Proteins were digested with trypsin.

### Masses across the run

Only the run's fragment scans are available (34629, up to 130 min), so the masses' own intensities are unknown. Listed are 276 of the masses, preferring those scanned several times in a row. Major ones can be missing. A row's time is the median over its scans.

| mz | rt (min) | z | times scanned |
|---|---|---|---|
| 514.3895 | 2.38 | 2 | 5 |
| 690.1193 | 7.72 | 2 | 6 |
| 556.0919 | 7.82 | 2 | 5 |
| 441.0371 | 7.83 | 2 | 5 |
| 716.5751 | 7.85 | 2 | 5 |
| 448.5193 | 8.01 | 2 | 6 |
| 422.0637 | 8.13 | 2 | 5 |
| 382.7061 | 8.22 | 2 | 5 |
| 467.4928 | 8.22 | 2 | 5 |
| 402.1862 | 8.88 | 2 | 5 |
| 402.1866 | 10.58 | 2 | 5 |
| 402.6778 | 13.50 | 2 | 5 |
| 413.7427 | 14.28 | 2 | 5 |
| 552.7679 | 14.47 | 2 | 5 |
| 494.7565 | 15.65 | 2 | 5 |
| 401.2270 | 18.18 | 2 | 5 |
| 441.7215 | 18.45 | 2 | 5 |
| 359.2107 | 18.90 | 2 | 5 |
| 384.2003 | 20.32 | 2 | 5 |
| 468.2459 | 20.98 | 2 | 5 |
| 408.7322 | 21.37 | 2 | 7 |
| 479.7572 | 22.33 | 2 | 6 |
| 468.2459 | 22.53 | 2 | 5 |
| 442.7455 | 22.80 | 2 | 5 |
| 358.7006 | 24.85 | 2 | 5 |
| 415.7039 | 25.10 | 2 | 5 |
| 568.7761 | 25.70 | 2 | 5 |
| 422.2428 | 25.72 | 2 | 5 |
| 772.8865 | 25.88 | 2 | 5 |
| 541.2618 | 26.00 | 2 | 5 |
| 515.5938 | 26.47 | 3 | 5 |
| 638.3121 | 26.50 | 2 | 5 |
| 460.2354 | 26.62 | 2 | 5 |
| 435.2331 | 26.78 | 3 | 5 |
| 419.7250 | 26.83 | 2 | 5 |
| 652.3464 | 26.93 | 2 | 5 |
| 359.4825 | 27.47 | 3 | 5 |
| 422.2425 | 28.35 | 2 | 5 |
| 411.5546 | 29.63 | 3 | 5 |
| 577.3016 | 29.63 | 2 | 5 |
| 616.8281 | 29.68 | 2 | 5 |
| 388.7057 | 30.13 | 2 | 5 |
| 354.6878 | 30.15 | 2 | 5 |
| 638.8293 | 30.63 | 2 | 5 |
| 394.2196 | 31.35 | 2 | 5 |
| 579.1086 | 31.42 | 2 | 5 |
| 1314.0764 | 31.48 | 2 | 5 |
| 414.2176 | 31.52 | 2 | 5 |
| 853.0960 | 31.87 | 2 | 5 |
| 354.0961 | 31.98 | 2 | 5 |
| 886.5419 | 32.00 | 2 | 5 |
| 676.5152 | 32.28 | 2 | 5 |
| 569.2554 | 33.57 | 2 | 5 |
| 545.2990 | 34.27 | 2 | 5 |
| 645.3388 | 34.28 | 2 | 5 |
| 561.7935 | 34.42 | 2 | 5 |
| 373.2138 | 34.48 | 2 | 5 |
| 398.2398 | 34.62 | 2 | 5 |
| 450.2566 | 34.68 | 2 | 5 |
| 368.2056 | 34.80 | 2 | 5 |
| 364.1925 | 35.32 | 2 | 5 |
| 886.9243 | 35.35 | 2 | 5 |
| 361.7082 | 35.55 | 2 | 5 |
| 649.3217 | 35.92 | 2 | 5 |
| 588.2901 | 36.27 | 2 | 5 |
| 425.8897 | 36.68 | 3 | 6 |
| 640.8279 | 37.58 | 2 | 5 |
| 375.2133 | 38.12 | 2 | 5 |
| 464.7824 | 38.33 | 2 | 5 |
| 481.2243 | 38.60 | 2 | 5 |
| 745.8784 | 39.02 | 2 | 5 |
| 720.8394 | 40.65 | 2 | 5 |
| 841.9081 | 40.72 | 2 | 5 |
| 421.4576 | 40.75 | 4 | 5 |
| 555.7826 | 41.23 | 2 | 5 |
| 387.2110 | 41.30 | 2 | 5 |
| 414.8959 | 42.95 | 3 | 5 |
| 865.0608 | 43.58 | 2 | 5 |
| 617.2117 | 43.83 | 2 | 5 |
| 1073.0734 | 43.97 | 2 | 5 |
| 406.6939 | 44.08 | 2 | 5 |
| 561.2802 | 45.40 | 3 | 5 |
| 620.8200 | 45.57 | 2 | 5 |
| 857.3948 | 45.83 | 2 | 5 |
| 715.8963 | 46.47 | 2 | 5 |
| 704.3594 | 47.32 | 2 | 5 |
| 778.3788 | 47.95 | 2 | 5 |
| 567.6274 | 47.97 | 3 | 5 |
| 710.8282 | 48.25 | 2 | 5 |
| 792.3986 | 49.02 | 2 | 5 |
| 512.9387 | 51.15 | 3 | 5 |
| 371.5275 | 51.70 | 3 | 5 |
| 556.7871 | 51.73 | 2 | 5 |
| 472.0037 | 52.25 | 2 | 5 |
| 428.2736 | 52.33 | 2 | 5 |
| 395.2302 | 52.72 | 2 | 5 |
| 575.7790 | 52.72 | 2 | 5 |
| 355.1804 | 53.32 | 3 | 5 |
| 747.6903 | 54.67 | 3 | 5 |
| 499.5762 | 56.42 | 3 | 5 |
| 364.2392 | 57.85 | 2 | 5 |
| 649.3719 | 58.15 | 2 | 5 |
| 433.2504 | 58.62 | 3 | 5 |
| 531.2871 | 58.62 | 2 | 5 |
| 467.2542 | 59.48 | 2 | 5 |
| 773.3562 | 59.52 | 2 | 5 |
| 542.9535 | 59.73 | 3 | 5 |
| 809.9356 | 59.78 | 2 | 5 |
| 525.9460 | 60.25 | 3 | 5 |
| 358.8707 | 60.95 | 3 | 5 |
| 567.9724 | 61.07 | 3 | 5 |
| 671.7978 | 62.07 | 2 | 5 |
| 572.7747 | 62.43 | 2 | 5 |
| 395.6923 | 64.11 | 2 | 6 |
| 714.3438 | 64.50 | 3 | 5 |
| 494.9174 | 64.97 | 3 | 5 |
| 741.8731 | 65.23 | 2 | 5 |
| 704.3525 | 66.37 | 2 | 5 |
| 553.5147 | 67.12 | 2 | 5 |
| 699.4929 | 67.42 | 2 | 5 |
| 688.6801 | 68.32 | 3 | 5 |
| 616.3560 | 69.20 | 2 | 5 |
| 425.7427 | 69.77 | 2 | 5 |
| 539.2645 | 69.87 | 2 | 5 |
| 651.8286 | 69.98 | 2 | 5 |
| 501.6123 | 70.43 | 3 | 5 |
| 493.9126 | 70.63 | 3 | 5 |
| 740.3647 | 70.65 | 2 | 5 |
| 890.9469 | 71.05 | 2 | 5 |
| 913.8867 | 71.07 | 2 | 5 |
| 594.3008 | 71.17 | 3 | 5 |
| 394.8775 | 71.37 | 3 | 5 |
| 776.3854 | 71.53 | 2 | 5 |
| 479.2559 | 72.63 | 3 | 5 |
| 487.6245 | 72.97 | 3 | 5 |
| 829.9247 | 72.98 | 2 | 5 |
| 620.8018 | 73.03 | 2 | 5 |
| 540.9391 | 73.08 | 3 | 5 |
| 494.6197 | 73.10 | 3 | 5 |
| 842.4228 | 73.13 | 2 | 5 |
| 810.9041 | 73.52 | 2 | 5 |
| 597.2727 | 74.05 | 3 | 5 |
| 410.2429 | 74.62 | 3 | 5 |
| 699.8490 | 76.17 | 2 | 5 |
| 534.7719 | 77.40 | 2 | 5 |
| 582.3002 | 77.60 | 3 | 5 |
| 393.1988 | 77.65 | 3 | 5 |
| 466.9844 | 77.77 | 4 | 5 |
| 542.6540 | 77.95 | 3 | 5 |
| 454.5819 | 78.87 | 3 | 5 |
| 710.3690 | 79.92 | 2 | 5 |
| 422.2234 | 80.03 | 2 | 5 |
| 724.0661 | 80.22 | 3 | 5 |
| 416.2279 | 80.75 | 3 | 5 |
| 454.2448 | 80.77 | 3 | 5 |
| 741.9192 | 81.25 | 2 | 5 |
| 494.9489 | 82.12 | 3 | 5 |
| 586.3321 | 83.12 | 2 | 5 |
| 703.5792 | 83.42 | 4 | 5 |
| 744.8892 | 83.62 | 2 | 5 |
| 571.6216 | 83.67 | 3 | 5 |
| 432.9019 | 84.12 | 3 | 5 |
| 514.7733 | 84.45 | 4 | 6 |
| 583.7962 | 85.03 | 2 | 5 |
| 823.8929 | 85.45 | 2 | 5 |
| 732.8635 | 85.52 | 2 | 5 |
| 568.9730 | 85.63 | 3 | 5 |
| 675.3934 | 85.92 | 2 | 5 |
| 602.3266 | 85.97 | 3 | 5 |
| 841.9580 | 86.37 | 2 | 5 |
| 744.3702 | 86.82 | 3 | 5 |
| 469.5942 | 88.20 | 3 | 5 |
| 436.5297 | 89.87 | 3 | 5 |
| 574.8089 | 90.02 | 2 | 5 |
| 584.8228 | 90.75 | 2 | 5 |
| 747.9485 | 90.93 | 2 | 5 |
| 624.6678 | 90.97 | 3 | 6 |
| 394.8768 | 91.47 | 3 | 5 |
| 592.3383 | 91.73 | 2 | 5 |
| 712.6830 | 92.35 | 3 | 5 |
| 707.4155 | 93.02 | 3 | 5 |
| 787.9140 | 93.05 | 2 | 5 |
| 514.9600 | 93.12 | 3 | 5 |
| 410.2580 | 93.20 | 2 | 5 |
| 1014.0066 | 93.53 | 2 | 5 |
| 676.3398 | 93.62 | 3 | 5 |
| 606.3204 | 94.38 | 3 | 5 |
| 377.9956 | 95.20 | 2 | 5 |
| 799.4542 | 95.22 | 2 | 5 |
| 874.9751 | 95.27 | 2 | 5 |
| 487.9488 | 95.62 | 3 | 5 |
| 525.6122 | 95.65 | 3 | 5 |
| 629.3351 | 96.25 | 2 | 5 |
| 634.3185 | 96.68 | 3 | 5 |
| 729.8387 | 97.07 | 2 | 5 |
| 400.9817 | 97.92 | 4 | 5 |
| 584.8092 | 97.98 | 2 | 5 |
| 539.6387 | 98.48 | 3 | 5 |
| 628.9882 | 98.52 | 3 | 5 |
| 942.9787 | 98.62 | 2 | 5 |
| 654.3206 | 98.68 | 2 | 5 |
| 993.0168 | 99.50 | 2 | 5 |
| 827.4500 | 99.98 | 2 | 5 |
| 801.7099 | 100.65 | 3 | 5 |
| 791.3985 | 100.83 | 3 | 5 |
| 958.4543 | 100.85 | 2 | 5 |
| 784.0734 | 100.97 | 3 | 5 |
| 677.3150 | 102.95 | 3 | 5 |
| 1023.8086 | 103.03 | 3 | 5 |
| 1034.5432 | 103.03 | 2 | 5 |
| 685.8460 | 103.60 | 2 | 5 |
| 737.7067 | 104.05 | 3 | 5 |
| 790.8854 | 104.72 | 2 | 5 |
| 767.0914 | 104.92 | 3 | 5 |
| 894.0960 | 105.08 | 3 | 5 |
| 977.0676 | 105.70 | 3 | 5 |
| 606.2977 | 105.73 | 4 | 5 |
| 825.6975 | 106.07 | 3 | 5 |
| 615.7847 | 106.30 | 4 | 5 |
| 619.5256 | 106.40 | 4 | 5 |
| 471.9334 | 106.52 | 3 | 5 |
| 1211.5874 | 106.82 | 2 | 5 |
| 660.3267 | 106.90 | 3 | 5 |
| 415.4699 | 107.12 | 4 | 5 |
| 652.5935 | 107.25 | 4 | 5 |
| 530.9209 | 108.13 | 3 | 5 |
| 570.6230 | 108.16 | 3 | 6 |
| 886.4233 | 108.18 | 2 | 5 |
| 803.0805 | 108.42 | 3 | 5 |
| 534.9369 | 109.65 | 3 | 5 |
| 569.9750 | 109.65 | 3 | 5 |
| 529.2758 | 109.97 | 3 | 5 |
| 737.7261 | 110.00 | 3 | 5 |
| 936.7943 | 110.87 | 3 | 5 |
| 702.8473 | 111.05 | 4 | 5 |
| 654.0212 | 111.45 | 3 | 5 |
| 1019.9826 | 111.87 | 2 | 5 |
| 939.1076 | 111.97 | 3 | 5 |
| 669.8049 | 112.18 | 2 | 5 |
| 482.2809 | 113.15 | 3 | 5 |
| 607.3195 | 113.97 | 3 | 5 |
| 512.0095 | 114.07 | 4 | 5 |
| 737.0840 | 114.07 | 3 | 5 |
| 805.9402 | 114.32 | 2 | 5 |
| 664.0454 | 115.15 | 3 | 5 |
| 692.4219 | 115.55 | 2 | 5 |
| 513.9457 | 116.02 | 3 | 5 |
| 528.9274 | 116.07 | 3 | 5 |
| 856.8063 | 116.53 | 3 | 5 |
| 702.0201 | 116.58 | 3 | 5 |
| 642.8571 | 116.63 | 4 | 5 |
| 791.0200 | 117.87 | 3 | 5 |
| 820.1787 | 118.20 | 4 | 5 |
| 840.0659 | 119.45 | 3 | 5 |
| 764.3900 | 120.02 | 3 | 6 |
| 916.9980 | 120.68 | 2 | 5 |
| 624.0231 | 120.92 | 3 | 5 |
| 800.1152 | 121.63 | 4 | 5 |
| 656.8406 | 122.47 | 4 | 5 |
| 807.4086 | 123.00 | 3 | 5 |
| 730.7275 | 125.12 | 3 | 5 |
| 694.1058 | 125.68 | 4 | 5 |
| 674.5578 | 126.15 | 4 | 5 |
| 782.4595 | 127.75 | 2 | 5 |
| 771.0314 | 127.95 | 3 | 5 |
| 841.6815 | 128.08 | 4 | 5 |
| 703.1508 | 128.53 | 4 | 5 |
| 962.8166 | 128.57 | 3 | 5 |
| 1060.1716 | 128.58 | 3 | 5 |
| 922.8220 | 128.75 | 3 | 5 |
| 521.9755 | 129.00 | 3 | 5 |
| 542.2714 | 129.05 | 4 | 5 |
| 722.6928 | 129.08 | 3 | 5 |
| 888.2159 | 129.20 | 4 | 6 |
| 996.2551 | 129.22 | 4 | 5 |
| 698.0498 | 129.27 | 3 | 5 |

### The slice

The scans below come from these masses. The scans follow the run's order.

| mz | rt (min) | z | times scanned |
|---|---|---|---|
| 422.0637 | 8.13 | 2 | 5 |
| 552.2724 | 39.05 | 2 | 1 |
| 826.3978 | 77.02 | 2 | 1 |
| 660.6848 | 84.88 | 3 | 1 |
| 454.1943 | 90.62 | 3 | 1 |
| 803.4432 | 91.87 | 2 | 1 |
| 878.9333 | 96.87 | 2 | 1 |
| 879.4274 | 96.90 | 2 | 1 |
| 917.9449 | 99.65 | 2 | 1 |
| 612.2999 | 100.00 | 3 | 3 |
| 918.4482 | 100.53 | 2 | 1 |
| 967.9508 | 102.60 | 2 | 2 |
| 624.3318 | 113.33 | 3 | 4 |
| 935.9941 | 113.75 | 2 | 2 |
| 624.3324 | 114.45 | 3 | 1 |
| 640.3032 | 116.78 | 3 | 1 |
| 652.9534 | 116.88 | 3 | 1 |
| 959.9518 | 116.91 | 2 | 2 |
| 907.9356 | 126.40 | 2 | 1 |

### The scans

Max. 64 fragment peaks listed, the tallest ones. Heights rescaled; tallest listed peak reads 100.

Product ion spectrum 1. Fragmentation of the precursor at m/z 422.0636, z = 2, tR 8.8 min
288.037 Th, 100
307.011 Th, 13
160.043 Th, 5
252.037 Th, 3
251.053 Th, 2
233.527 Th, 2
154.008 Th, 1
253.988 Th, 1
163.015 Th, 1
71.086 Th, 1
Fragment ions: none made
What it could be: unassigned

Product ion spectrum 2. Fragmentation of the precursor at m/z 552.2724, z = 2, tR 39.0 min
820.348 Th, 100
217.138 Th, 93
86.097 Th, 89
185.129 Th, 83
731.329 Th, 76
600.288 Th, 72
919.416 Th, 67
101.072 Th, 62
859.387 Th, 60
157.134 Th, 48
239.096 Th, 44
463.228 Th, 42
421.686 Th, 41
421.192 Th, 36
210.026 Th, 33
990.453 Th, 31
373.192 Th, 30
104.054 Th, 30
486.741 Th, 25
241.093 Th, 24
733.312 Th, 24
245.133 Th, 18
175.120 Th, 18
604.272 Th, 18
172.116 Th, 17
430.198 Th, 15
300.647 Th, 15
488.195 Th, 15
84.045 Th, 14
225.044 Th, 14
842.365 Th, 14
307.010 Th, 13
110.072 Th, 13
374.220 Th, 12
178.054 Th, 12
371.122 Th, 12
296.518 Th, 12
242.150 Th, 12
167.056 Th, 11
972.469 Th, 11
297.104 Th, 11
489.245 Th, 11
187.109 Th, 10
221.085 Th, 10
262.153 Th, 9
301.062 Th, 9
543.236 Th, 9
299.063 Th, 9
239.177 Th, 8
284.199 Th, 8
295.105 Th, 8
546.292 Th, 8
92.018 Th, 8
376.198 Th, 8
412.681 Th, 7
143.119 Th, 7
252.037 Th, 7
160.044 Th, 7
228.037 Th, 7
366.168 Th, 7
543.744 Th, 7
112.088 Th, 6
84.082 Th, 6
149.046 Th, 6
Fragment ions:
m/z 820.348: y7
m/z 86.097: Imm-L/I
m/z 185.129: b2
m/z 919.416: y8
m/z 101.072: Imm-Q
m/z 157.134: a2
m/z 990.453: y9
m/z 733.312: y6
m/z 175.120: y1
m/z 604.272: y5
m/z 84.045: Imm-E-H2O
m/z 374.220: y3
m/z 489.245: y4
m/z 284.199: b3
m/z 112.088: Imm-R-NH3
What it could be:
1. IAVSEDDAQR [secure]
Probably mixed in: MLQMHSNSR (2+), giving b2 245.133, y2 262.153, b3 373.192, y3 376.198, y4 463.228, y5 600.288, y6 731.329, b7 842.365, y7 859.387, y8 972.469

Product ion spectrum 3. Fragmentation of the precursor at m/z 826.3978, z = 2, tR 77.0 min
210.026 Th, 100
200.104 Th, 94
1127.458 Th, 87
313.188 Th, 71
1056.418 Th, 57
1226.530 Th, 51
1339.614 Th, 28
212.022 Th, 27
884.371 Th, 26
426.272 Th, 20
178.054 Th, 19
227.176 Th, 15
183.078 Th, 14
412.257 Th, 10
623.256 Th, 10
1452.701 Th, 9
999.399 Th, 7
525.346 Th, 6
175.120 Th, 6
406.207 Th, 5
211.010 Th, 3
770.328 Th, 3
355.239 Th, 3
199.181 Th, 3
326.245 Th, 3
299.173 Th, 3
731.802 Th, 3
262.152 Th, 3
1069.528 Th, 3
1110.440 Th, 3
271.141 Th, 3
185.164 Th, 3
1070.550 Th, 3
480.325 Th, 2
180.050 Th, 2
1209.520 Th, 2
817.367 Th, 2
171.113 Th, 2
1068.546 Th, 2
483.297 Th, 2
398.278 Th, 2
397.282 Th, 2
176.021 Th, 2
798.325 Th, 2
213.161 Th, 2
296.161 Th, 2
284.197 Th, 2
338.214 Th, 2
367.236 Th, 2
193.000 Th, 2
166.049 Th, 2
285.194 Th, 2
Fragment ions:
m/z 200.104: b2
m/z 1127.458: y11
m/z 313.188: b3
m/z 1056.418: y10
m/z 1226.530: y12
m/z 1339.614: y13
m/z 884.371: y8
m/z 426.272: b4
m/z 227.176: int IL
m/z 183.078: b2-NH3
m/z 623.256: y6
m/z 1452.701: y14
m/z 999.399: y9
m/z 525.346: b5
m/z 175.120: y1
m/z 406.207: y4
m/z 770.328: y7
m/z 199.181: int IL-CO
m/z 326.245: int ILV
m/z 262.152: y2
m/z 1069.528: b11-NH3
m/z 1110.440: y11-NH3
m/z 185.164: int LV-CO
m/z 171.113: int VA
m/z 1068.546: b11-H2O
m/z 398.278: a4
m/z 397.282: int ILVA
m/z 213.161: int LV
m/z 296.161: b3-NH3
m/z 284.197: int LVA
m/z 285.194: a3
What it could be:
1. AQILVAGDNFGC(cam)GSSR [secure]

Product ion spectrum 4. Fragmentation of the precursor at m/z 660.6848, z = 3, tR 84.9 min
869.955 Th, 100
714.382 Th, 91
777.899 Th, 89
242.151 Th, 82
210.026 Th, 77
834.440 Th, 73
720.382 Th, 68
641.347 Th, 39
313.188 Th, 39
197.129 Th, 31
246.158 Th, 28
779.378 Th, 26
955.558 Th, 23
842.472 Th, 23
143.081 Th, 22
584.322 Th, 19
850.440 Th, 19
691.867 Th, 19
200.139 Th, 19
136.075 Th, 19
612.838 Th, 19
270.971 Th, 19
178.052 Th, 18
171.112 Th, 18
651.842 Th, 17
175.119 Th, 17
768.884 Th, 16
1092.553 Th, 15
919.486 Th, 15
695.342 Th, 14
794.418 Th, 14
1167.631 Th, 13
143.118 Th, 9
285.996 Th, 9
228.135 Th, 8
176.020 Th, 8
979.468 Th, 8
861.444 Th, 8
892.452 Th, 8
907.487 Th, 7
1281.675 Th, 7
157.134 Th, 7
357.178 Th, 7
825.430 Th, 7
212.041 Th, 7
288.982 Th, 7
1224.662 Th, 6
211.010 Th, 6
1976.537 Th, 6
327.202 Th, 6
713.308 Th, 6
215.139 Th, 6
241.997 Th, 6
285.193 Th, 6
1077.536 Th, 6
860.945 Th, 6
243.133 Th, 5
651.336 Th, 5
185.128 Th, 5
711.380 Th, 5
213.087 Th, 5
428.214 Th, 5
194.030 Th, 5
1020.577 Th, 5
Fragment ions:
m/z 869.955: y17^2
m/z 714.382: y6
m/z 777.899: y15^2
m/z 242.151: b3
m/z 834.440: y16^2
m/z 720.382: y14^2
m/z 641.347: y12^2
m/z 313.188: b4
m/z 246.158: y2
m/z 955.558: y8
m/z 842.472: y7
m/z 143.081: b2
m/z 584.322: y10^2
m/z 691.867: y13^2
m/z 612.838: y11^2
m/z 171.112: int AV
m/z 175.119: y1
m/z 768.884: y15-H2O^2
m/z 919.486: y18^2
m/z 794.418: b17-H2O^2
m/z 1167.631: y10
m/z 143.118: int AV-CO
m/z 861.444: y17-NH3^2
m/z 892.452: b11-H2O
m/z 1281.675: y12
m/z 157.134: int AL-CO
m/z 357.178: int ALDG
m/z 1224.662: y11
m/z 215.139: int EI-CO
m/z 285.193: a4
m/z 860.945: y17-H2O^2
m/z 243.133: int EI
m/z 185.128: int AL
m/z 711.380: y14-H2O^2
m/z 213.087: int PD
What it could be:
1. AAVALDGTGGPDLKPEIEAR [secure]

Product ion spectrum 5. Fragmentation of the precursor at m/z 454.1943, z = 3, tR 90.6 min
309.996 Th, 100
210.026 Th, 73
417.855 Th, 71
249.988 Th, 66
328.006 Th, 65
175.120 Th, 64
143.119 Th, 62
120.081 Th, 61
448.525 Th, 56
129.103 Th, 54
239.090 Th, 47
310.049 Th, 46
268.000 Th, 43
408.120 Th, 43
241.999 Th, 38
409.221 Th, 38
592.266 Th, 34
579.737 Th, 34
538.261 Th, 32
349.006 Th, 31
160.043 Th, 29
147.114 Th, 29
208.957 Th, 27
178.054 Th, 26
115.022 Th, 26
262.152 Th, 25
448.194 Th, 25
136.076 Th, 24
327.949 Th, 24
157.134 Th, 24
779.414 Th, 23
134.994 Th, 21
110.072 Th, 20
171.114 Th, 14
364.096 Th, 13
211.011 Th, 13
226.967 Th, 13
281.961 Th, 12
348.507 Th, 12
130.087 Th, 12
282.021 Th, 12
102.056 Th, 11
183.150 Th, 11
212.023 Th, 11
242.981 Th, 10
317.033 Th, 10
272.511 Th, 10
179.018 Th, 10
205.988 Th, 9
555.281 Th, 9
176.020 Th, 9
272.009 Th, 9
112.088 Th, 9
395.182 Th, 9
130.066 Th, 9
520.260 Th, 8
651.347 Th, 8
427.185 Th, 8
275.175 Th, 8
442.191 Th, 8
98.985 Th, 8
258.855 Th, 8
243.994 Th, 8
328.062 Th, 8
Fragment ions: none made
What it could be: unidentified

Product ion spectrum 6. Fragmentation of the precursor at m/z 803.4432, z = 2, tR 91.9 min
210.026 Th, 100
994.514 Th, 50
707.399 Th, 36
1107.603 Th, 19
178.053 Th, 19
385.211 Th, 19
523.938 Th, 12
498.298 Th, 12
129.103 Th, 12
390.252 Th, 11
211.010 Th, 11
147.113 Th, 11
Fragment ions:
m/z 994.514: y10
m/z 707.399: y7
m/z 1107.603: y11
m/z 385.211: b4
m/z 498.298: b5
What it could be:
1. AAIELLDATPIHGAGR isolated at M+1 [probable]

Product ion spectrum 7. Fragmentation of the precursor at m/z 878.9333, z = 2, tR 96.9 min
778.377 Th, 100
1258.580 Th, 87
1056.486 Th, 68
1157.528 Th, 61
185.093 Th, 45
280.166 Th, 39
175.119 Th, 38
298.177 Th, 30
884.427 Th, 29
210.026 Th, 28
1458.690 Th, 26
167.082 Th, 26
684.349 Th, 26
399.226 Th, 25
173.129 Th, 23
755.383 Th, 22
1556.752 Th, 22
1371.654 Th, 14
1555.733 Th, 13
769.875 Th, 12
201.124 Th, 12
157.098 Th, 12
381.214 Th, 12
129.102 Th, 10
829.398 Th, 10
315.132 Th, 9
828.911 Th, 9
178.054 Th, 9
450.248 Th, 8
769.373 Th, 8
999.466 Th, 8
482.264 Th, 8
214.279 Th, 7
Fragment ions:
m/z 778.377: y14^2
m/z 1258.580: y11
m/z 1056.486: y9
m/z 1157.528: y10
m/z 185.093: int PS
m/z 280.166: b3-H2O
m/z 175.119: y1
m/z 298.177: b3
m/z 884.427: y7
m/z 1458.690: y13
m/z 167.082: int PS-H2O
m/z 684.349: y5
m/z 399.226: int TPSL
m/z 173.129: a2
m/z 755.383: y6
m/z 1371.654: y12
m/z 1555.733: y14
m/z 769.875: y14-H2O^2+i
m/z 201.124: b2
m/z 157.098: int PS-CO
m/z 828.911: y15^2
m/z 450.248: y3
m/z 769.373: y14-H2O^2
m/z 999.466: y8
What it could be:
1. VTPSLTTGDEASFFQR isolated at M+1 [secure]

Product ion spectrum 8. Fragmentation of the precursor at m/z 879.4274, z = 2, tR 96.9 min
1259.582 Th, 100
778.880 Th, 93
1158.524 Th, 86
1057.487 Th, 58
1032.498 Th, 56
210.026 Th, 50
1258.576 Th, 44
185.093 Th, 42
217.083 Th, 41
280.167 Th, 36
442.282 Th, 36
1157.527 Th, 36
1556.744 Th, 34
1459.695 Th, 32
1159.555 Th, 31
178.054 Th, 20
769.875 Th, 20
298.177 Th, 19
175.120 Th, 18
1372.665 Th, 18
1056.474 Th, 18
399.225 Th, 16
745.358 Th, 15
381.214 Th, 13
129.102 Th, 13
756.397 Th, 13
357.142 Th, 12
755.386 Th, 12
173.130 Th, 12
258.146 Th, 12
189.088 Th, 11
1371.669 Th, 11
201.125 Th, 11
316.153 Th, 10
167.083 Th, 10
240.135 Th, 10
Fragment ions:
m/z 1259.582: y11+i
m/z 1158.524: y10+i
m/z 1258.576: y11
m/z 280.167: b3-H2O
m/z 1157.527: y10
m/z 1159.555: b12
m/z 298.177: b3
m/z 175.120: y1
m/z 1372.665: y12+i
m/z 1056.474: y9
m/z 399.225: int TPSL
m/z 755.386: y6
m/z 173.130: a2
m/z 1371.669: y12
m/z 201.125: b2
What it could be:
1. VTPSLTTGDEASFFQR isolated at M+2 [probable]

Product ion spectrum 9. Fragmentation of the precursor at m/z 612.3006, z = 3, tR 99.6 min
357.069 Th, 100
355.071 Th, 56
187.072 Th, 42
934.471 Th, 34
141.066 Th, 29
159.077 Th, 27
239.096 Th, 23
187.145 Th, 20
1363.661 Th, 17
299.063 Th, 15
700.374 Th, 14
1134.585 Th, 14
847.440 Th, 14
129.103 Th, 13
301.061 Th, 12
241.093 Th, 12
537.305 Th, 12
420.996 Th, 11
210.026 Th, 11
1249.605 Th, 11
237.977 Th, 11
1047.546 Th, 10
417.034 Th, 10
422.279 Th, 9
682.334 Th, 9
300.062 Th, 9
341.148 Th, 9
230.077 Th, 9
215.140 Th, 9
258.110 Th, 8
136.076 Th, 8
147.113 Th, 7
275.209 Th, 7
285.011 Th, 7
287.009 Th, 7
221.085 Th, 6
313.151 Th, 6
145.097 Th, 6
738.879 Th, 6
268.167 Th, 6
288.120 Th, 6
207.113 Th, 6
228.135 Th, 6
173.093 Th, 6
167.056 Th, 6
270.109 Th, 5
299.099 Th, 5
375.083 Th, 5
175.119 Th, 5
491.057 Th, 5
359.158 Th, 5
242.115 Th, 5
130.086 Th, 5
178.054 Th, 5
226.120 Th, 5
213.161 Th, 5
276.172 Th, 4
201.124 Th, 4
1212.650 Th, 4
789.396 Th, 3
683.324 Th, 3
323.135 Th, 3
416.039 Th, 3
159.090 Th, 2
Fragment ions:
m/z 187.072: b2
m/z 934.471: y7
m/z 159.077: a2
m/z 1363.661: y11
m/z 700.374: y5
m/z 1134.585: y9
m/z 847.440: y6
m/z 129.103: y1-H2O
m/z 537.305: y4
m/z 1249.605: y10
m/z 1047.546: y8
m/z 422.279: y3
m/z 682.334: y11^2
m/z 341.148: b4-H2O
m/z 258.110: b3
m/z 136.076: Imm-Y
m/z 147.113: y1
m/z 275.209: y2
m/z 738.879: y12^2
m/z 288.120: int DAT
m/z 270.109: int DAT-H2O
m/z 359.158: b4
m/z 130.086: y1-NH3
m/z 789.396: y13^2
What it could be:
1. ADATINDSLSFYDFKK [secure]

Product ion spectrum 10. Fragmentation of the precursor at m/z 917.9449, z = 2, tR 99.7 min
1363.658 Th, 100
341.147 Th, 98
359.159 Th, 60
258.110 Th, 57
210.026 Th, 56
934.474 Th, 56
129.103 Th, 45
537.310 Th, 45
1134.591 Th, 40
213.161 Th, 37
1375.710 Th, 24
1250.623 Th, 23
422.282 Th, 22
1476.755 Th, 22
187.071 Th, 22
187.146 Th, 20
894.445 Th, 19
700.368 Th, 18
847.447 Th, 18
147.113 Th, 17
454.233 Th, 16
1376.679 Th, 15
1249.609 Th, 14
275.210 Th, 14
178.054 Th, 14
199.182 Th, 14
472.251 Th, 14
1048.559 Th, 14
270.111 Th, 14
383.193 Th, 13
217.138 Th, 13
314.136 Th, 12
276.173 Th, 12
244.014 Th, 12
The same neutral mass as scan 9, at another charge and at about the same time. The peaks in common include scan 9's y3, y4, y5, y6, y7, y9, y10 and y11.
Fragment ions:
m/z 1363.658: y11
m/z 341.147: b4-H2O
m/z 359.159: b4
m/z 258.110: b3
m/z 934.474: y7
m/z 129.103: y1-H2O
m/z 537.310: y4
m/z 1134.591: y9
m/z 422.282: y3
m/z 1476.755: y12
m/z 187.071: b2
m/z 700.368: y5
m/z 847.447: y6
m/z 147.113: y1
m/z 454.233: b5-H2O
m/z 1249.609: y10
m/z 275.210: y2
m/z 472.251: b5
m/z 276.173: int FK
What it could be:
1. ADATINDSLSFYDFKK [secure]

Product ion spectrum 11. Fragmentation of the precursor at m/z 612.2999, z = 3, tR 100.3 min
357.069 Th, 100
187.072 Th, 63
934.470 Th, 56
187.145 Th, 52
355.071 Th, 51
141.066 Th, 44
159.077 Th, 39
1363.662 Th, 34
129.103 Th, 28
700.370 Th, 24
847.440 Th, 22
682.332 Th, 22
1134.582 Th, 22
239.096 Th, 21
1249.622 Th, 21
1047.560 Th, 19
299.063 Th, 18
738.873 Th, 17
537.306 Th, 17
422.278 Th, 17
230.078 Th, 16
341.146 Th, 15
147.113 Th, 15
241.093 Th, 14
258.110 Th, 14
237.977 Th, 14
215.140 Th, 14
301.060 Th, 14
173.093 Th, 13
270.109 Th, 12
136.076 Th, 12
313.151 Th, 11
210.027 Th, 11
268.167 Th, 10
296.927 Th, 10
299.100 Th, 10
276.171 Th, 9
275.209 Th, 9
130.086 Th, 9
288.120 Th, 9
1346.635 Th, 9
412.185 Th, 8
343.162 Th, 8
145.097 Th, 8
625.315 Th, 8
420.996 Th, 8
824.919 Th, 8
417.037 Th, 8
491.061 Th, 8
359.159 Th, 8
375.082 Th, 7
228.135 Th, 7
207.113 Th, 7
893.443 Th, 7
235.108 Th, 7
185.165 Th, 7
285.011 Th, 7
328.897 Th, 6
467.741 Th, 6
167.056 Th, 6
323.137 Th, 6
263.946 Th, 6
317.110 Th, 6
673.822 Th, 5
The same precursor as scan 9. Recurring here: that scan's y6, y7, y8, y9, y10, y11, y11^2 and y12^2.
Fragment ions:
m/z 187.072: b2
m/z 934.470: y7
m/z 187.145: int TI-CO
m/z 159.077: a2
m/z 1363.662: y11
m/z 129.103: y1-H2O
m/z 700.370: y5
m/z 847.440: y6
m/z 682.332: y11^2
m/z 1134.582: y9
m/z 1249.622: y10
m/z 1047.560: y8
m/z 738.873: y12^2
m/z 537.306: y4
m/z 422.278: y3
m/z 230.078: int ND
m/z 341.146: b4-H2O
m/z 147.113: y1
m/z 258.110: b3
m/z 215.140: int TI
m/z 173.093: int AT
m/z 270.109: int DAT-H2O
m/z 136.076: Imm-Y
m/z 299.100: int NDS-H2O
m/z 276.171: int FK
m/z 275.209: y2
m/z 130.086: y1-NH3
m/z 288.120: int DAT
m/z 1346.635: y11-NH3
m/z 343.162: int IND
m/z 145.097: int AT-CO
m/z 625.315: y10^2
m/z 824.919: y14^2
m/z 359.159: b4
m/z 228.135: int IN
m/z 207.113: int SF-CO
m/z 235.108: int SF
m/z 467.741: y7^2
m/z 317.110: int NDS
m/z 673.822: y11-NH3^2
What it could be:
1. ADATINDSLSFYDFKK [secure]

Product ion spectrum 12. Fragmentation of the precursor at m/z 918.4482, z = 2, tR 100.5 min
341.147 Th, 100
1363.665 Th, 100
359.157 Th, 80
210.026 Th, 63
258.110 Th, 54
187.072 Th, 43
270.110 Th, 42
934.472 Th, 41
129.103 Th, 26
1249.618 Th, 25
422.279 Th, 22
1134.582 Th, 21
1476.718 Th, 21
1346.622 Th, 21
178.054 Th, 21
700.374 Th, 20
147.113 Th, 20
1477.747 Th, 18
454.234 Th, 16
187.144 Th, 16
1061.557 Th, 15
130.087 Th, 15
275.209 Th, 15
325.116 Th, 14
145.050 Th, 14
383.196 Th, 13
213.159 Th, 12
Fragment ions:
m/z 341.147: b4-H2O
m/z 1363.665: y11
m/z 359.157: b4
m/z 258.110: b3
m/z 187.072: b2
m/z 934.472: y7
m/z 129.103: y1-H2O
m/z 1249.618: y10
m/z 422.279: y3
m/z 1134.582: y9
m/z 1346.622: y11-NH3
m/z 700.374: y5
m/z 147.113: y1
m/z 454.234: b5-H2O
m/z 130.087: y1-NH3
m/z 275.209: y2
What it could be:
1. ADATINDSLSFYDFKK isolated at M+1 [secure]

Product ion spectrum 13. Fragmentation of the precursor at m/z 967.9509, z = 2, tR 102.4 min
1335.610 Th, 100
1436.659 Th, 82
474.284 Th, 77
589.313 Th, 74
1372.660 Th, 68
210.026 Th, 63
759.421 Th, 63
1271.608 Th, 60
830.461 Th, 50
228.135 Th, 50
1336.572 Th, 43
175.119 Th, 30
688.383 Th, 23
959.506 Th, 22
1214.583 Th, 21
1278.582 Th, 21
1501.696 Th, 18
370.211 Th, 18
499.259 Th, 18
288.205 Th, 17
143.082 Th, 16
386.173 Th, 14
Fragment ions:
m/z 1335.610: y12
m/z 1436.659: y13
m/z 474.284: y3
m/z 589.313: y4
m/z 1372.660: y13-CH4SO
m/z 759.421: y6
m/z 1271.608: y12-CH4SO
m/z 830.461: y7
m/z 228.135: int LN
m/z 175.119: y1
m/z 688.383: y5
m/z 959.506: y8
m/z 1214.583: y11-CH4SO
m/z 1278.582: y11
m/z 1501.696: y14-CH4SO
m/z 370.211: b4
m/z 499.259: b5
m/z 288.205: y2
m/z 143.082: b2
What it could be:
1. AALNETGGDM(ox)EAAVDWLR [secure]

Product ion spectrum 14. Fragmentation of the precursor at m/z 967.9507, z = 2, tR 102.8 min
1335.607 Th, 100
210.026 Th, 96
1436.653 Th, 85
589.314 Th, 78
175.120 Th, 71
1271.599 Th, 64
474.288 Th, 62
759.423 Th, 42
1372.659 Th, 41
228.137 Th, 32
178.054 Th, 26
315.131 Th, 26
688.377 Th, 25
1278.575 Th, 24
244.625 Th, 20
Same precursor as scan 13 and at about the same time. The peaks in common include that scan's y1, y3, y4, y5, y6, y11, y12 and y13.
Fragment ions:
m/z 1335.607: y12
m/z 1436.653: y13
m/z 589.314: y4
m/z 175.120: y1
m/z 1271.599: y12-CH4SO
m/z 474.288: y3
m/z 759.423: y6
m/z 1372.659: y13-CH4SO
m/z 228.137: int LN
m/z 688.377: y5
m/z 1278.575: y11
What it could be:
1. AALNETGGDM(ox)EAAVDWLR [probable]

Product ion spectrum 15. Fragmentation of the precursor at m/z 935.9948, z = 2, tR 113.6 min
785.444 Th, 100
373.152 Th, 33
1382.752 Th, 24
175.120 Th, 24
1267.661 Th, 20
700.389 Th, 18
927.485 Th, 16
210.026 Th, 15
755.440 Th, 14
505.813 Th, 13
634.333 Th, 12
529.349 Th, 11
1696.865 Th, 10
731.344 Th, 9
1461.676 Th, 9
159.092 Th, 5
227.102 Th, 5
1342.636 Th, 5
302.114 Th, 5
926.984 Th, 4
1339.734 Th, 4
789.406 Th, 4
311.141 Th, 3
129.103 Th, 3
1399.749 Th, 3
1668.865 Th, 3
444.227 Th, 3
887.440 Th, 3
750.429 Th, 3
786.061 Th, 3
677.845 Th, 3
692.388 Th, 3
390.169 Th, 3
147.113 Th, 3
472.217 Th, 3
Fragment ions:
m/z 785.444: y14^2
m/z 373.152: b3
m/z 1382.752: y12-NH3
m/z 175.120: y1
m/z 700.389: y12^2
m/z 927.485: prec-NH3^2
m/z 755.440: y7
m/z 505.813: y9^2
m/z 529.349: y5
m/z 1696.865: b15
m/z 159.092: Imm-W
m/z 227.102: int PE
m/z 1342.636: b11
m/z 302.114: b2
m/z 926.984: prec-H2O^2
m/z 1399.749: y12
m/z 1668.865: a15
m/z 444.227: a4
m/z 390.169: int PYE
m/z 472.217: b4
What it could be:
1. WDAVPYEVRPEAGLLR [probable]

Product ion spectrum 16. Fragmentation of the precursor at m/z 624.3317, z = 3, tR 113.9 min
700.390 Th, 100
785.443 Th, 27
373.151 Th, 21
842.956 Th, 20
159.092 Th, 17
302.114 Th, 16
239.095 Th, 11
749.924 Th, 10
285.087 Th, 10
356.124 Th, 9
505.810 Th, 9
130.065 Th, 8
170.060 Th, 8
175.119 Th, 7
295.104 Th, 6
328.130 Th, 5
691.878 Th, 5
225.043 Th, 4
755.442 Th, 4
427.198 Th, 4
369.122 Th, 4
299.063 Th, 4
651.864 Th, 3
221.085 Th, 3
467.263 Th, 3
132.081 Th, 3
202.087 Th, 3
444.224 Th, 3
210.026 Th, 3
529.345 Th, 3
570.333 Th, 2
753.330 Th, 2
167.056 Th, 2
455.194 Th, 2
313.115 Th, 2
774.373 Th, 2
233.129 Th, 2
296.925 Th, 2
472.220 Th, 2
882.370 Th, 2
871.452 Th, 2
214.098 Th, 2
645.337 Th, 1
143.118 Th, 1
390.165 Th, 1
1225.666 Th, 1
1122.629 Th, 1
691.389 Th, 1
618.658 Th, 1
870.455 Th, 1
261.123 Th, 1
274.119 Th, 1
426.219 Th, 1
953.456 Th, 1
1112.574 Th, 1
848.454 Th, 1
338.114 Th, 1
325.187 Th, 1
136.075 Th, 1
Same neutral mass as scan 15, in a different charge state and at about the same time. The peaks in common include scan 15's b3, b4, y1, y5, y7, y9^2, y12^2 and y14^2.
Fragment ions:
m/z 700.390: y12^2
m/z 785.443: y14^2
m/z 373.151: b3
m/z 842.956: y15^2
m/z 159.092: Imm-W
m/z 302.114: b2
m/z 749.924: y13^2
m/z 505.810: y9^2
m/z 175.119: y1
m/z 691.878: y12-NH3^2
m/z 755.442: y7
m/z 651.864: y11^2
m/z 444.224: a4
m/z 529.345: y5
m/z 570.333: y10^2
m/z 233.129: int PY-CO
m/z 472.220: b4
m/z 645.337: int PYEVR
m/z 390.165: int PYE
m/z 1122.629: y10-NH3
m/z 691.389: y12-H2O^2
m/z 618.658: prec-NH3^3
m/z 261.123: int PY
m/z 274.119: a2
m/z 136.075: Imm-Y
What it could be:
1. WDAVPYEVRPEAGLLR [secure]

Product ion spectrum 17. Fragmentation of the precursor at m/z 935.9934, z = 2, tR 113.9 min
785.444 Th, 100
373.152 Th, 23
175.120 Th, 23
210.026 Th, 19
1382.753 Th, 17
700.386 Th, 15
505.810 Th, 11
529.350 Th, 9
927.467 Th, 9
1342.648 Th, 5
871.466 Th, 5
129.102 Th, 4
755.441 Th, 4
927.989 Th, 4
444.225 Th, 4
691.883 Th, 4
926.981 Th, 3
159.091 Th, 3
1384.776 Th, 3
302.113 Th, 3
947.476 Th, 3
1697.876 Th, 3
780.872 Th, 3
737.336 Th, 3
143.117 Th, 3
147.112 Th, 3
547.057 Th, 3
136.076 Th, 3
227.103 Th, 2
Same neutral mass as scan 16, at another charge and at about the same time. Recurring here: that scan's b2, b3, y1, y5, y7, y9^2, y12^2 and y14^2.
Fragment ions:
m/z 785.444: y14^2
m/z 373.152: b3
m/z 175.120: y1
m/z 1382.753: y12-NH3
m/z 700.386: y12^2
m/z 505.810: y9^2
m/z 529.350: y5
m/z 1342.648: b11
m/z 755.441: y7
m/z 691.883: y12-NH3^2
m/z 926.981: prec-H2O^2
m/z 159.091: Imm-W
m/z 302.113: b2
m/z 136.076: Imm-Y
m/z 227.103: int PE
What it could be:
1. WDAVPYEVRPEAGLLR [probable]

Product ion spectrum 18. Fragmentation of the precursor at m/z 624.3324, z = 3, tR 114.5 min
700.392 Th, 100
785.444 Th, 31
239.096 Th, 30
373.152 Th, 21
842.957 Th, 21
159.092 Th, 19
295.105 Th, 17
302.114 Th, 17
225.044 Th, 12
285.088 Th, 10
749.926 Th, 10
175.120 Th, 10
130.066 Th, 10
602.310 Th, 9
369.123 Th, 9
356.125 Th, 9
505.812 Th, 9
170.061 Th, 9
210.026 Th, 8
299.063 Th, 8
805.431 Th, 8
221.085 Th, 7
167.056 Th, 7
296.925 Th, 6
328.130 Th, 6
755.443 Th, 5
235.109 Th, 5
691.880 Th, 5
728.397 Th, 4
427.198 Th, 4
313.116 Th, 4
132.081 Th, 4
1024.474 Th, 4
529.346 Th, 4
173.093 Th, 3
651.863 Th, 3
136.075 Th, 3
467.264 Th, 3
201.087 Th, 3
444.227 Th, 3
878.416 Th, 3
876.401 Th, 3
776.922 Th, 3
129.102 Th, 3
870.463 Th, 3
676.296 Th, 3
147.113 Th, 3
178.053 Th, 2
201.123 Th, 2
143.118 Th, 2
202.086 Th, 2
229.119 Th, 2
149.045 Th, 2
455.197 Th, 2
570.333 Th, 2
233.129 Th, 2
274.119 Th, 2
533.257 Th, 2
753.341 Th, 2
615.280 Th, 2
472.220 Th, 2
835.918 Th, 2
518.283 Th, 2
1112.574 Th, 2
Same neutral mass as scan 15, in a different charge state. Recurring here: that scan's b3, b4, y1, y5, y7, y9^2, y12^2 and y14^2.
Fragment ions:
m/z 700.392: y12^2
m/z 785.444: y14^2
m/z 373.152: b3
m/z 842.957: y15^2
m/z 159.092: Imm-W
m/z 302.114: b2
m/z 749.926: y13^2
m/z 175.120: y1
m/z 505.812: y9^2
m/z 755.443: y7
m/z 691.880: y12-NH3^2
m/z 529.346: y5
m/z 173.093: int EA-CO
m/z 651.863: y11^2
m/z 136.075: Imm-Y
m/z 201.087: int EA
m/z 444.227: a4
m/z 201.123: int EV-CO
m/z 229.119: int EV
m/z 570.333: y10^2
m/z 274.119: a2
m/z 472.220: b4
What it could be:
1. WDAVPYEVRPEAGLLR [secure]

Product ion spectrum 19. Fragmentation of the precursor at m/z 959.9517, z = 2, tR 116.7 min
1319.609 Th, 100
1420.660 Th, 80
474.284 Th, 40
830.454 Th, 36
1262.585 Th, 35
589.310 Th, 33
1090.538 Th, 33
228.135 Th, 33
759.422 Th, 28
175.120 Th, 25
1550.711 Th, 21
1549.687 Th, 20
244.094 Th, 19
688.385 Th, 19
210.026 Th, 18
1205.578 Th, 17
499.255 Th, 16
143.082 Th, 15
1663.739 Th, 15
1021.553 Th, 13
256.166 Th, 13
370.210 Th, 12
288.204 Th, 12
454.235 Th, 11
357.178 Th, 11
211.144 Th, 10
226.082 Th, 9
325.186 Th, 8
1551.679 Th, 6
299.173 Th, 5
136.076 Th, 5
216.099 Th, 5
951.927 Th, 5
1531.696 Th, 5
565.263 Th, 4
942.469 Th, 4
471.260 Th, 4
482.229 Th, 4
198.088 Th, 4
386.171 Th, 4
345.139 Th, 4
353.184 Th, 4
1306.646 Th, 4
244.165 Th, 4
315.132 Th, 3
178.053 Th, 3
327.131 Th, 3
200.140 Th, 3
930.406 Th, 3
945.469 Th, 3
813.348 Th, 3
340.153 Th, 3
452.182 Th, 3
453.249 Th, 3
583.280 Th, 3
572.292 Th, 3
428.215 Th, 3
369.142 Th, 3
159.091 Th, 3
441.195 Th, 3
Against scan 14, the neutral mass is about 16.00 Da lighter. The peaks in common include scan 14's y1, y3, y4, y5 and y6. Shifted by that mass: that scan's y11 to 1262.585, y12 to 1319.609, y13 to 1420.660.
Fragment ions:
m/z 1319.609: y12
m/z 1420.660: y13
m/z 474.284: y3
m/z 830.454: y7
m/z 1262.585: y11
m/z 589.310: y4
m/z 1090.538: y9
m/z 228.135: int LN
m/z 759.422: y6
m/z 175.120: y1
m/z 1549.687: y14
m/z 244.094: int NE
m/z 688.385: y5
m/z 1205.578: y10
m/z 499.255: b5
m/z 143.082: b2
m/z 1663.739: y15
m/z 256.166: b3
m/z 370.210: b4
m/z 288.204: y2
m/z 357.178: int LNE
m/z 226.082: int NE-H2O
m/z 299.173: int ALN
m/z 216.099: int TGG
m/z 1531.696: y14-H2O
m/z 942.469: y8-NH3
m/z 471.260: a5
m/z 482.229: b5-NH3
m/z 198.088: int TGG-H2O
m/z 345.139: int NET
m/z 353.184: b4-NH3
m/z 327.131: int NET-H2O
m/z 200.140: int LN-CO
m/z 583.280: b6-NH3
m/z 572.292: y4-NH3
m/z 428.215: int ALNE
m/z 159.091: Imm-W
What it could be:
1. AALNETGGDMEAAVDWLR [secure]

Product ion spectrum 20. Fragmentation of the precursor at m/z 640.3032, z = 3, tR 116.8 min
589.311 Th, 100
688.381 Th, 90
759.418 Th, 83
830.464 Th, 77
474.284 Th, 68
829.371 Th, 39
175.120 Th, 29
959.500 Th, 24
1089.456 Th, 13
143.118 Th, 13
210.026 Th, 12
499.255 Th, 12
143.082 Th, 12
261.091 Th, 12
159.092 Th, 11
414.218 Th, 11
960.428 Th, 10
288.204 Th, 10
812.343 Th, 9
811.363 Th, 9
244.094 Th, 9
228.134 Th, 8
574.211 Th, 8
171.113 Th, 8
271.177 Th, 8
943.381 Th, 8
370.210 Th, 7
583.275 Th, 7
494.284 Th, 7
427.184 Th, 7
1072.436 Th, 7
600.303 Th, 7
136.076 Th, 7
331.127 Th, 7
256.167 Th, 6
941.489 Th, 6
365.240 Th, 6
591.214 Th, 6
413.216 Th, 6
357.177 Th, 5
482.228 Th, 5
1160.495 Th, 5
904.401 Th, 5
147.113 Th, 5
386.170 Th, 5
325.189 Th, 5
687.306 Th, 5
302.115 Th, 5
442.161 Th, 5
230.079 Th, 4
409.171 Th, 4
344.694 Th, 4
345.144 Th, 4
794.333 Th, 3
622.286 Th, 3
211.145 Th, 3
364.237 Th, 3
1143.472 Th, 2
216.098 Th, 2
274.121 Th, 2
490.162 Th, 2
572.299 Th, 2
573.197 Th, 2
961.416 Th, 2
The same neutral mass as scan 19, in a different charge state and at about the same time. Recurring here: that scan's b4, b5, y1, y2, y3, y4, y5 and y6.
Fragment ions:
m/z 589.311: y4
m/z 688.381: y5
m/z 759.418: y6
m/z 474.284: y3
m/z 829.371: b9
m/z 175.120: y1
m/z 959.500: y8
m/z 1089.456: b11
m/z 143.118: int AV-CO
m/z 499.255: b5
m/z 143.082: b2
m/z 261.091: int ME
m/z 159.092: Imm-W
m/z 288.204: y2
m/z 812.343: b9-NH3
m/z 811.363: b9-H2O
m/z 244.094: int NE
m/z 228.134: int LN
m/z 171.113: int AV
m/z 271.177: y2-NH3
m/z 943.381: b10-NH3
m/z 370.210: b4
m/z 583.275: b6-NH3
m/z 1072.436: b11-NH3
m/z 600.303: b6
m/z 331.127: int TGGD
m/z 256.167: b3
m/z 941.489: y8-H2O
m/z 357.177: int LNE
m/z 482.228: b5-NH3
m/z 1160.495: b12
m/z 302.115: int DW
m/z 230.079: int GGD
m/z 344.694: y5^2
m/z 345.144: int NET
m/z 1143.472: b12-NH3
m/z 216.098: int TGG
m/z 274.121: int DW-CO
What it could be:
1. AALNETGGDMEAAVDWLR [secure]

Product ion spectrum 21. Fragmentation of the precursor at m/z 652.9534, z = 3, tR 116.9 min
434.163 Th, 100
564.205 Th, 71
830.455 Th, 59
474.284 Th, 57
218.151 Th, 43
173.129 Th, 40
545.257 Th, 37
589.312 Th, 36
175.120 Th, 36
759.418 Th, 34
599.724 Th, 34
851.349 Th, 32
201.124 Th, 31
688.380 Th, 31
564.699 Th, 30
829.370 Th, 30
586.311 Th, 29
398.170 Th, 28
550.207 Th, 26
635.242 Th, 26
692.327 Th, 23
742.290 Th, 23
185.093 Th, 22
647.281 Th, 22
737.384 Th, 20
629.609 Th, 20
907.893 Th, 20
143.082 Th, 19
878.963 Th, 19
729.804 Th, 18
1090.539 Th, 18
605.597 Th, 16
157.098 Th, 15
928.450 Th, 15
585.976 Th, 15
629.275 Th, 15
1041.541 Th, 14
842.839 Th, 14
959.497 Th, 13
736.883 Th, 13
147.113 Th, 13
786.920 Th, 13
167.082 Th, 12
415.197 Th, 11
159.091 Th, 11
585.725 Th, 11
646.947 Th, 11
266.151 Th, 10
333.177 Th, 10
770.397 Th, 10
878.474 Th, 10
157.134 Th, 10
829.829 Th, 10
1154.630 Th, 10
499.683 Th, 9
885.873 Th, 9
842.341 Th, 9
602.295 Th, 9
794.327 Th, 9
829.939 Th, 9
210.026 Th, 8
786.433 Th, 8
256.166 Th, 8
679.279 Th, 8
Compared with scan 19, the neutral mass is about 37.95 Da heavier. Shared peaks include that scan's b3, y1, y3, y4, y5, y6, y7 and y9.
Fragment ions:
m/z 830.455: y7
m/z 474.284: y3
m/z 589.312: y4
m/z 175.120: y1
m/z 759.418: y6
m/z 851.349: y15^2
m/z 688.380: y5
m/z 647.281: prec-NH3^3
m/z 629.609: y17^3+i
m/z 907.893: y16^2
m/z 143.082: b2
m/z 729.804: y13^2
m/z 1090.539: y9
m/z 605.597: y16^3
m/z 629.275: y17^3
m/z 842.839: y15-NH3^2
m/z 959.497: y8
m/z 415.197: int DWL
m/z 159.091: Imm-W
m/z 646.947: prec-H2O^3
m/z 842.341: y15-H2O^2
m/z 794.327: y14^2
m/z 256.166: b3
m/z 679.279: y12^2
What it could be:
1. AALNETGGDMEAAVDWLR, carrying a calcium ion in place of two protons (+37.947 Da) at an undetermined site [probable]

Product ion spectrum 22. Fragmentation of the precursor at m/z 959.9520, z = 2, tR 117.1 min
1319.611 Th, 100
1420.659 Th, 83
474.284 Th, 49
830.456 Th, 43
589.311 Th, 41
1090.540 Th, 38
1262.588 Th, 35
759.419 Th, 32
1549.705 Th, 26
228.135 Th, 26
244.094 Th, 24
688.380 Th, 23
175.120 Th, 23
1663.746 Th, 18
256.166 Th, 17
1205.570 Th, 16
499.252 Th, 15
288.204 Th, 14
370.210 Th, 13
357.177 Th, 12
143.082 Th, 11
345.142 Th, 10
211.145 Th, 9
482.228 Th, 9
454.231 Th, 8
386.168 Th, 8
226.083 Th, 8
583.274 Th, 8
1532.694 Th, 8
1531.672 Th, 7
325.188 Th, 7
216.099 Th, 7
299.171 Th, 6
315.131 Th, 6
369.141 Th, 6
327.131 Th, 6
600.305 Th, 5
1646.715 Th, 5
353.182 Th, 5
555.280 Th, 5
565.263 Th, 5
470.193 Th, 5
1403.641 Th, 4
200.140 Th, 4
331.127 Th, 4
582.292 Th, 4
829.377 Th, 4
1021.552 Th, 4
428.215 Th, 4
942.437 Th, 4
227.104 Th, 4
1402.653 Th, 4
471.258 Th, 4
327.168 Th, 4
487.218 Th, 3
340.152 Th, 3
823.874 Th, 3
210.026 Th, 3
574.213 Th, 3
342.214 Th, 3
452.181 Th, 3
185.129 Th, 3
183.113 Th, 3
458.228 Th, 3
The same precursor as scan 19 and at about the same time. Shared peaks include that scan's y7, y9, y10, y11, y12, y13, y14 and y15.
Fragment ions:
m/z 1319.611: y12
m/z 1420.659: y13
m/z 474.284: y3
m/z 830.456: y7
m/z 589.311: y4
m/z 1090.540: y9
m/z 1262.588: y11
m/z 759.419: y6
m/z 1549.705: y14
m/z 228.135: int LN
m/z 244.094: int NE
m/z 688.380: y5
m/z 175.120: y1
m/z 1663.746: y15
m/z 256.166: b3
m/z 1205.570: y10
m/z 499.252: b5
m/z 288.204: y2
m/z 370.210: b4
m/z 357.177: int LNE
m/z 143.082: b2
m/z 345.142: int NET
m/z 482.228: b5-NH3
m/z 226.083: int NE-H2O
m/z 583.274: b6-NH3
m/z 216.099: int TGG
m/z 299.171: int ALN
m/z 327.131: int NET-H2O
m/z 600.305: b6
m/z 1646.715: y15-NH3
m/z 353.182: b4-NH3
m/z 1403.641: y13-NH3
m/z 200.140: int LN-CO
m/z 331.127: int TGGD
m/z 582.292: b6-H2O
m/z 829.377: b9
m/z 428.215: int ALNE
m/z 1402.653: y13-H2O
m/z 471.258: a5
m/z 342.214: a4
m/z 185.129: int AL
m/z 458.228: int LNET
What it could be:
1. AALNETGGDMEAAVDWLR [secure]

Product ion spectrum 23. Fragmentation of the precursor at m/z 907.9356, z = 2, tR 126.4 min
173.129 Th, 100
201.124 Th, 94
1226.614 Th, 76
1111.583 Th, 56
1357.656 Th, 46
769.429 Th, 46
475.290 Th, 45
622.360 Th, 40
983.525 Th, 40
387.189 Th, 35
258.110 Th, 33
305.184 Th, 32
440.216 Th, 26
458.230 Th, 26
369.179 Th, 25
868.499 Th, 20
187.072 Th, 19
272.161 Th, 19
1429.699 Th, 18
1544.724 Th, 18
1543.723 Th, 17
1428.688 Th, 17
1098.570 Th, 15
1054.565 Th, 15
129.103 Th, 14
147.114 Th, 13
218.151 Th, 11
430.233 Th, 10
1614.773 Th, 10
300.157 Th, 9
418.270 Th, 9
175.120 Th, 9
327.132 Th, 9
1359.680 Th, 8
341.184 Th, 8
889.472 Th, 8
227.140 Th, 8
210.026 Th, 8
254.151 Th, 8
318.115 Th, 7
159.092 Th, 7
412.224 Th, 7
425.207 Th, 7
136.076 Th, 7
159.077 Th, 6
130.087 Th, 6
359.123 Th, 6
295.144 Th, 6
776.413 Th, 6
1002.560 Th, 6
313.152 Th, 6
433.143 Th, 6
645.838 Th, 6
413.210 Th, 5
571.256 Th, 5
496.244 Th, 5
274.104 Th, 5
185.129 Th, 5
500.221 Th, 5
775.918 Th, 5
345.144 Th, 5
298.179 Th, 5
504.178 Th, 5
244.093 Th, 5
Fragment ions:
m/z 173.129: a2
m/z 201.124: b2
m/z 1226.614: y12
m/z 1111.583: y11
m/z 1357.656: y13
m/z 769.429: y7
m/z 475.290: y5
m/z 622.360: y6
m/z 983.525: y9
m/z 387.189: b4
m/z 258.110: int ADA
m/z 305.184: y3
m/z 440.216: b5-H2O
m/z 458.230: b5
m/z 369.179: b4-H2O
m/z 868.499: y8
m/z 187.072: int AD
m/z 272.161: b3
m/z 1429.699: y14+i
m/z 1544.724: y15+i
m/z 1543.723: y15
m/z 1428.688: y14
m/z 1054.565: y10
m/z 129.103: y1-H2O
m/z 147.114: y1
m/z 218.151: y2
m/z 430.233: a5
m/z 300.157: int LAD
m/z 418.270: y4
m/z 254.151: b3-H2O
m/z 318.115: int DAM
m/z 159.077: int SA
m/z 130.087: y1-NH3
m/z 359.123: int DGAD
m/z 295.144: int FF
m/z 433.143: int DAMD
m/z 571.256: b6-H2O
m/z 185.129: int LA
m/z 244.093: int DGA
What it could be:
1. SLADAMDGADVFFGLSAK [secure]

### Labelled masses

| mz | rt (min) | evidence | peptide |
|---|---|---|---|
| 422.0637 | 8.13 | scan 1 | unlabelled |
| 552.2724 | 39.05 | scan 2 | IAVSEDDAQR |
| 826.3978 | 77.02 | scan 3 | AQILVAGDNFGC(cam)GSSR |
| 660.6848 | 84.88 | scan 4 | AAVALDGTGGPDLKPEIEAR |
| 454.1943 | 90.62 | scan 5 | unlabelled |
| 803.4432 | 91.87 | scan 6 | AAIELLDATPIHGAGR isolated at M+1 |
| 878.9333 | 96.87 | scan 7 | VTPSLTTGDEASFFQR isolated at M+1 |
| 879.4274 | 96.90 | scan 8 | VTPSLTTGDEASFFQR isolated at M+2 |
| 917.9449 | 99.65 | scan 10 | ADATINDSLSFYDFKK |
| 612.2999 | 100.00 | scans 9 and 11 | ADATINDSLSFYDFKK |
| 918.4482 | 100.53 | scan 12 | ADATINDSLSFYDFKK isolated at M+1 |
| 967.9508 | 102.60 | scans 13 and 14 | AALNETGGDM(ox)EAAVDWLR |
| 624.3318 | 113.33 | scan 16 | WDAVPYEVRPEAGLLR |
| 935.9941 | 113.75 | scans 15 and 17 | WDAVPYEVRPEAGLLR |
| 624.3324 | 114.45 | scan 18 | WDAVPYEVRPEAGLLR |
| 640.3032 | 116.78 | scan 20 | AALNETGGDMEAAVDWLR |
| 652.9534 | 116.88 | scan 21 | AALNETGGDMEAAVDWLR plus a calcium ion in place of two protons (+37.947 Da), site not determined |
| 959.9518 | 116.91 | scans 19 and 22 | AALNETGGDMEAAVDWLR |
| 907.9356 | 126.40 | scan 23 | SLADAMDGADVFFGLSAK |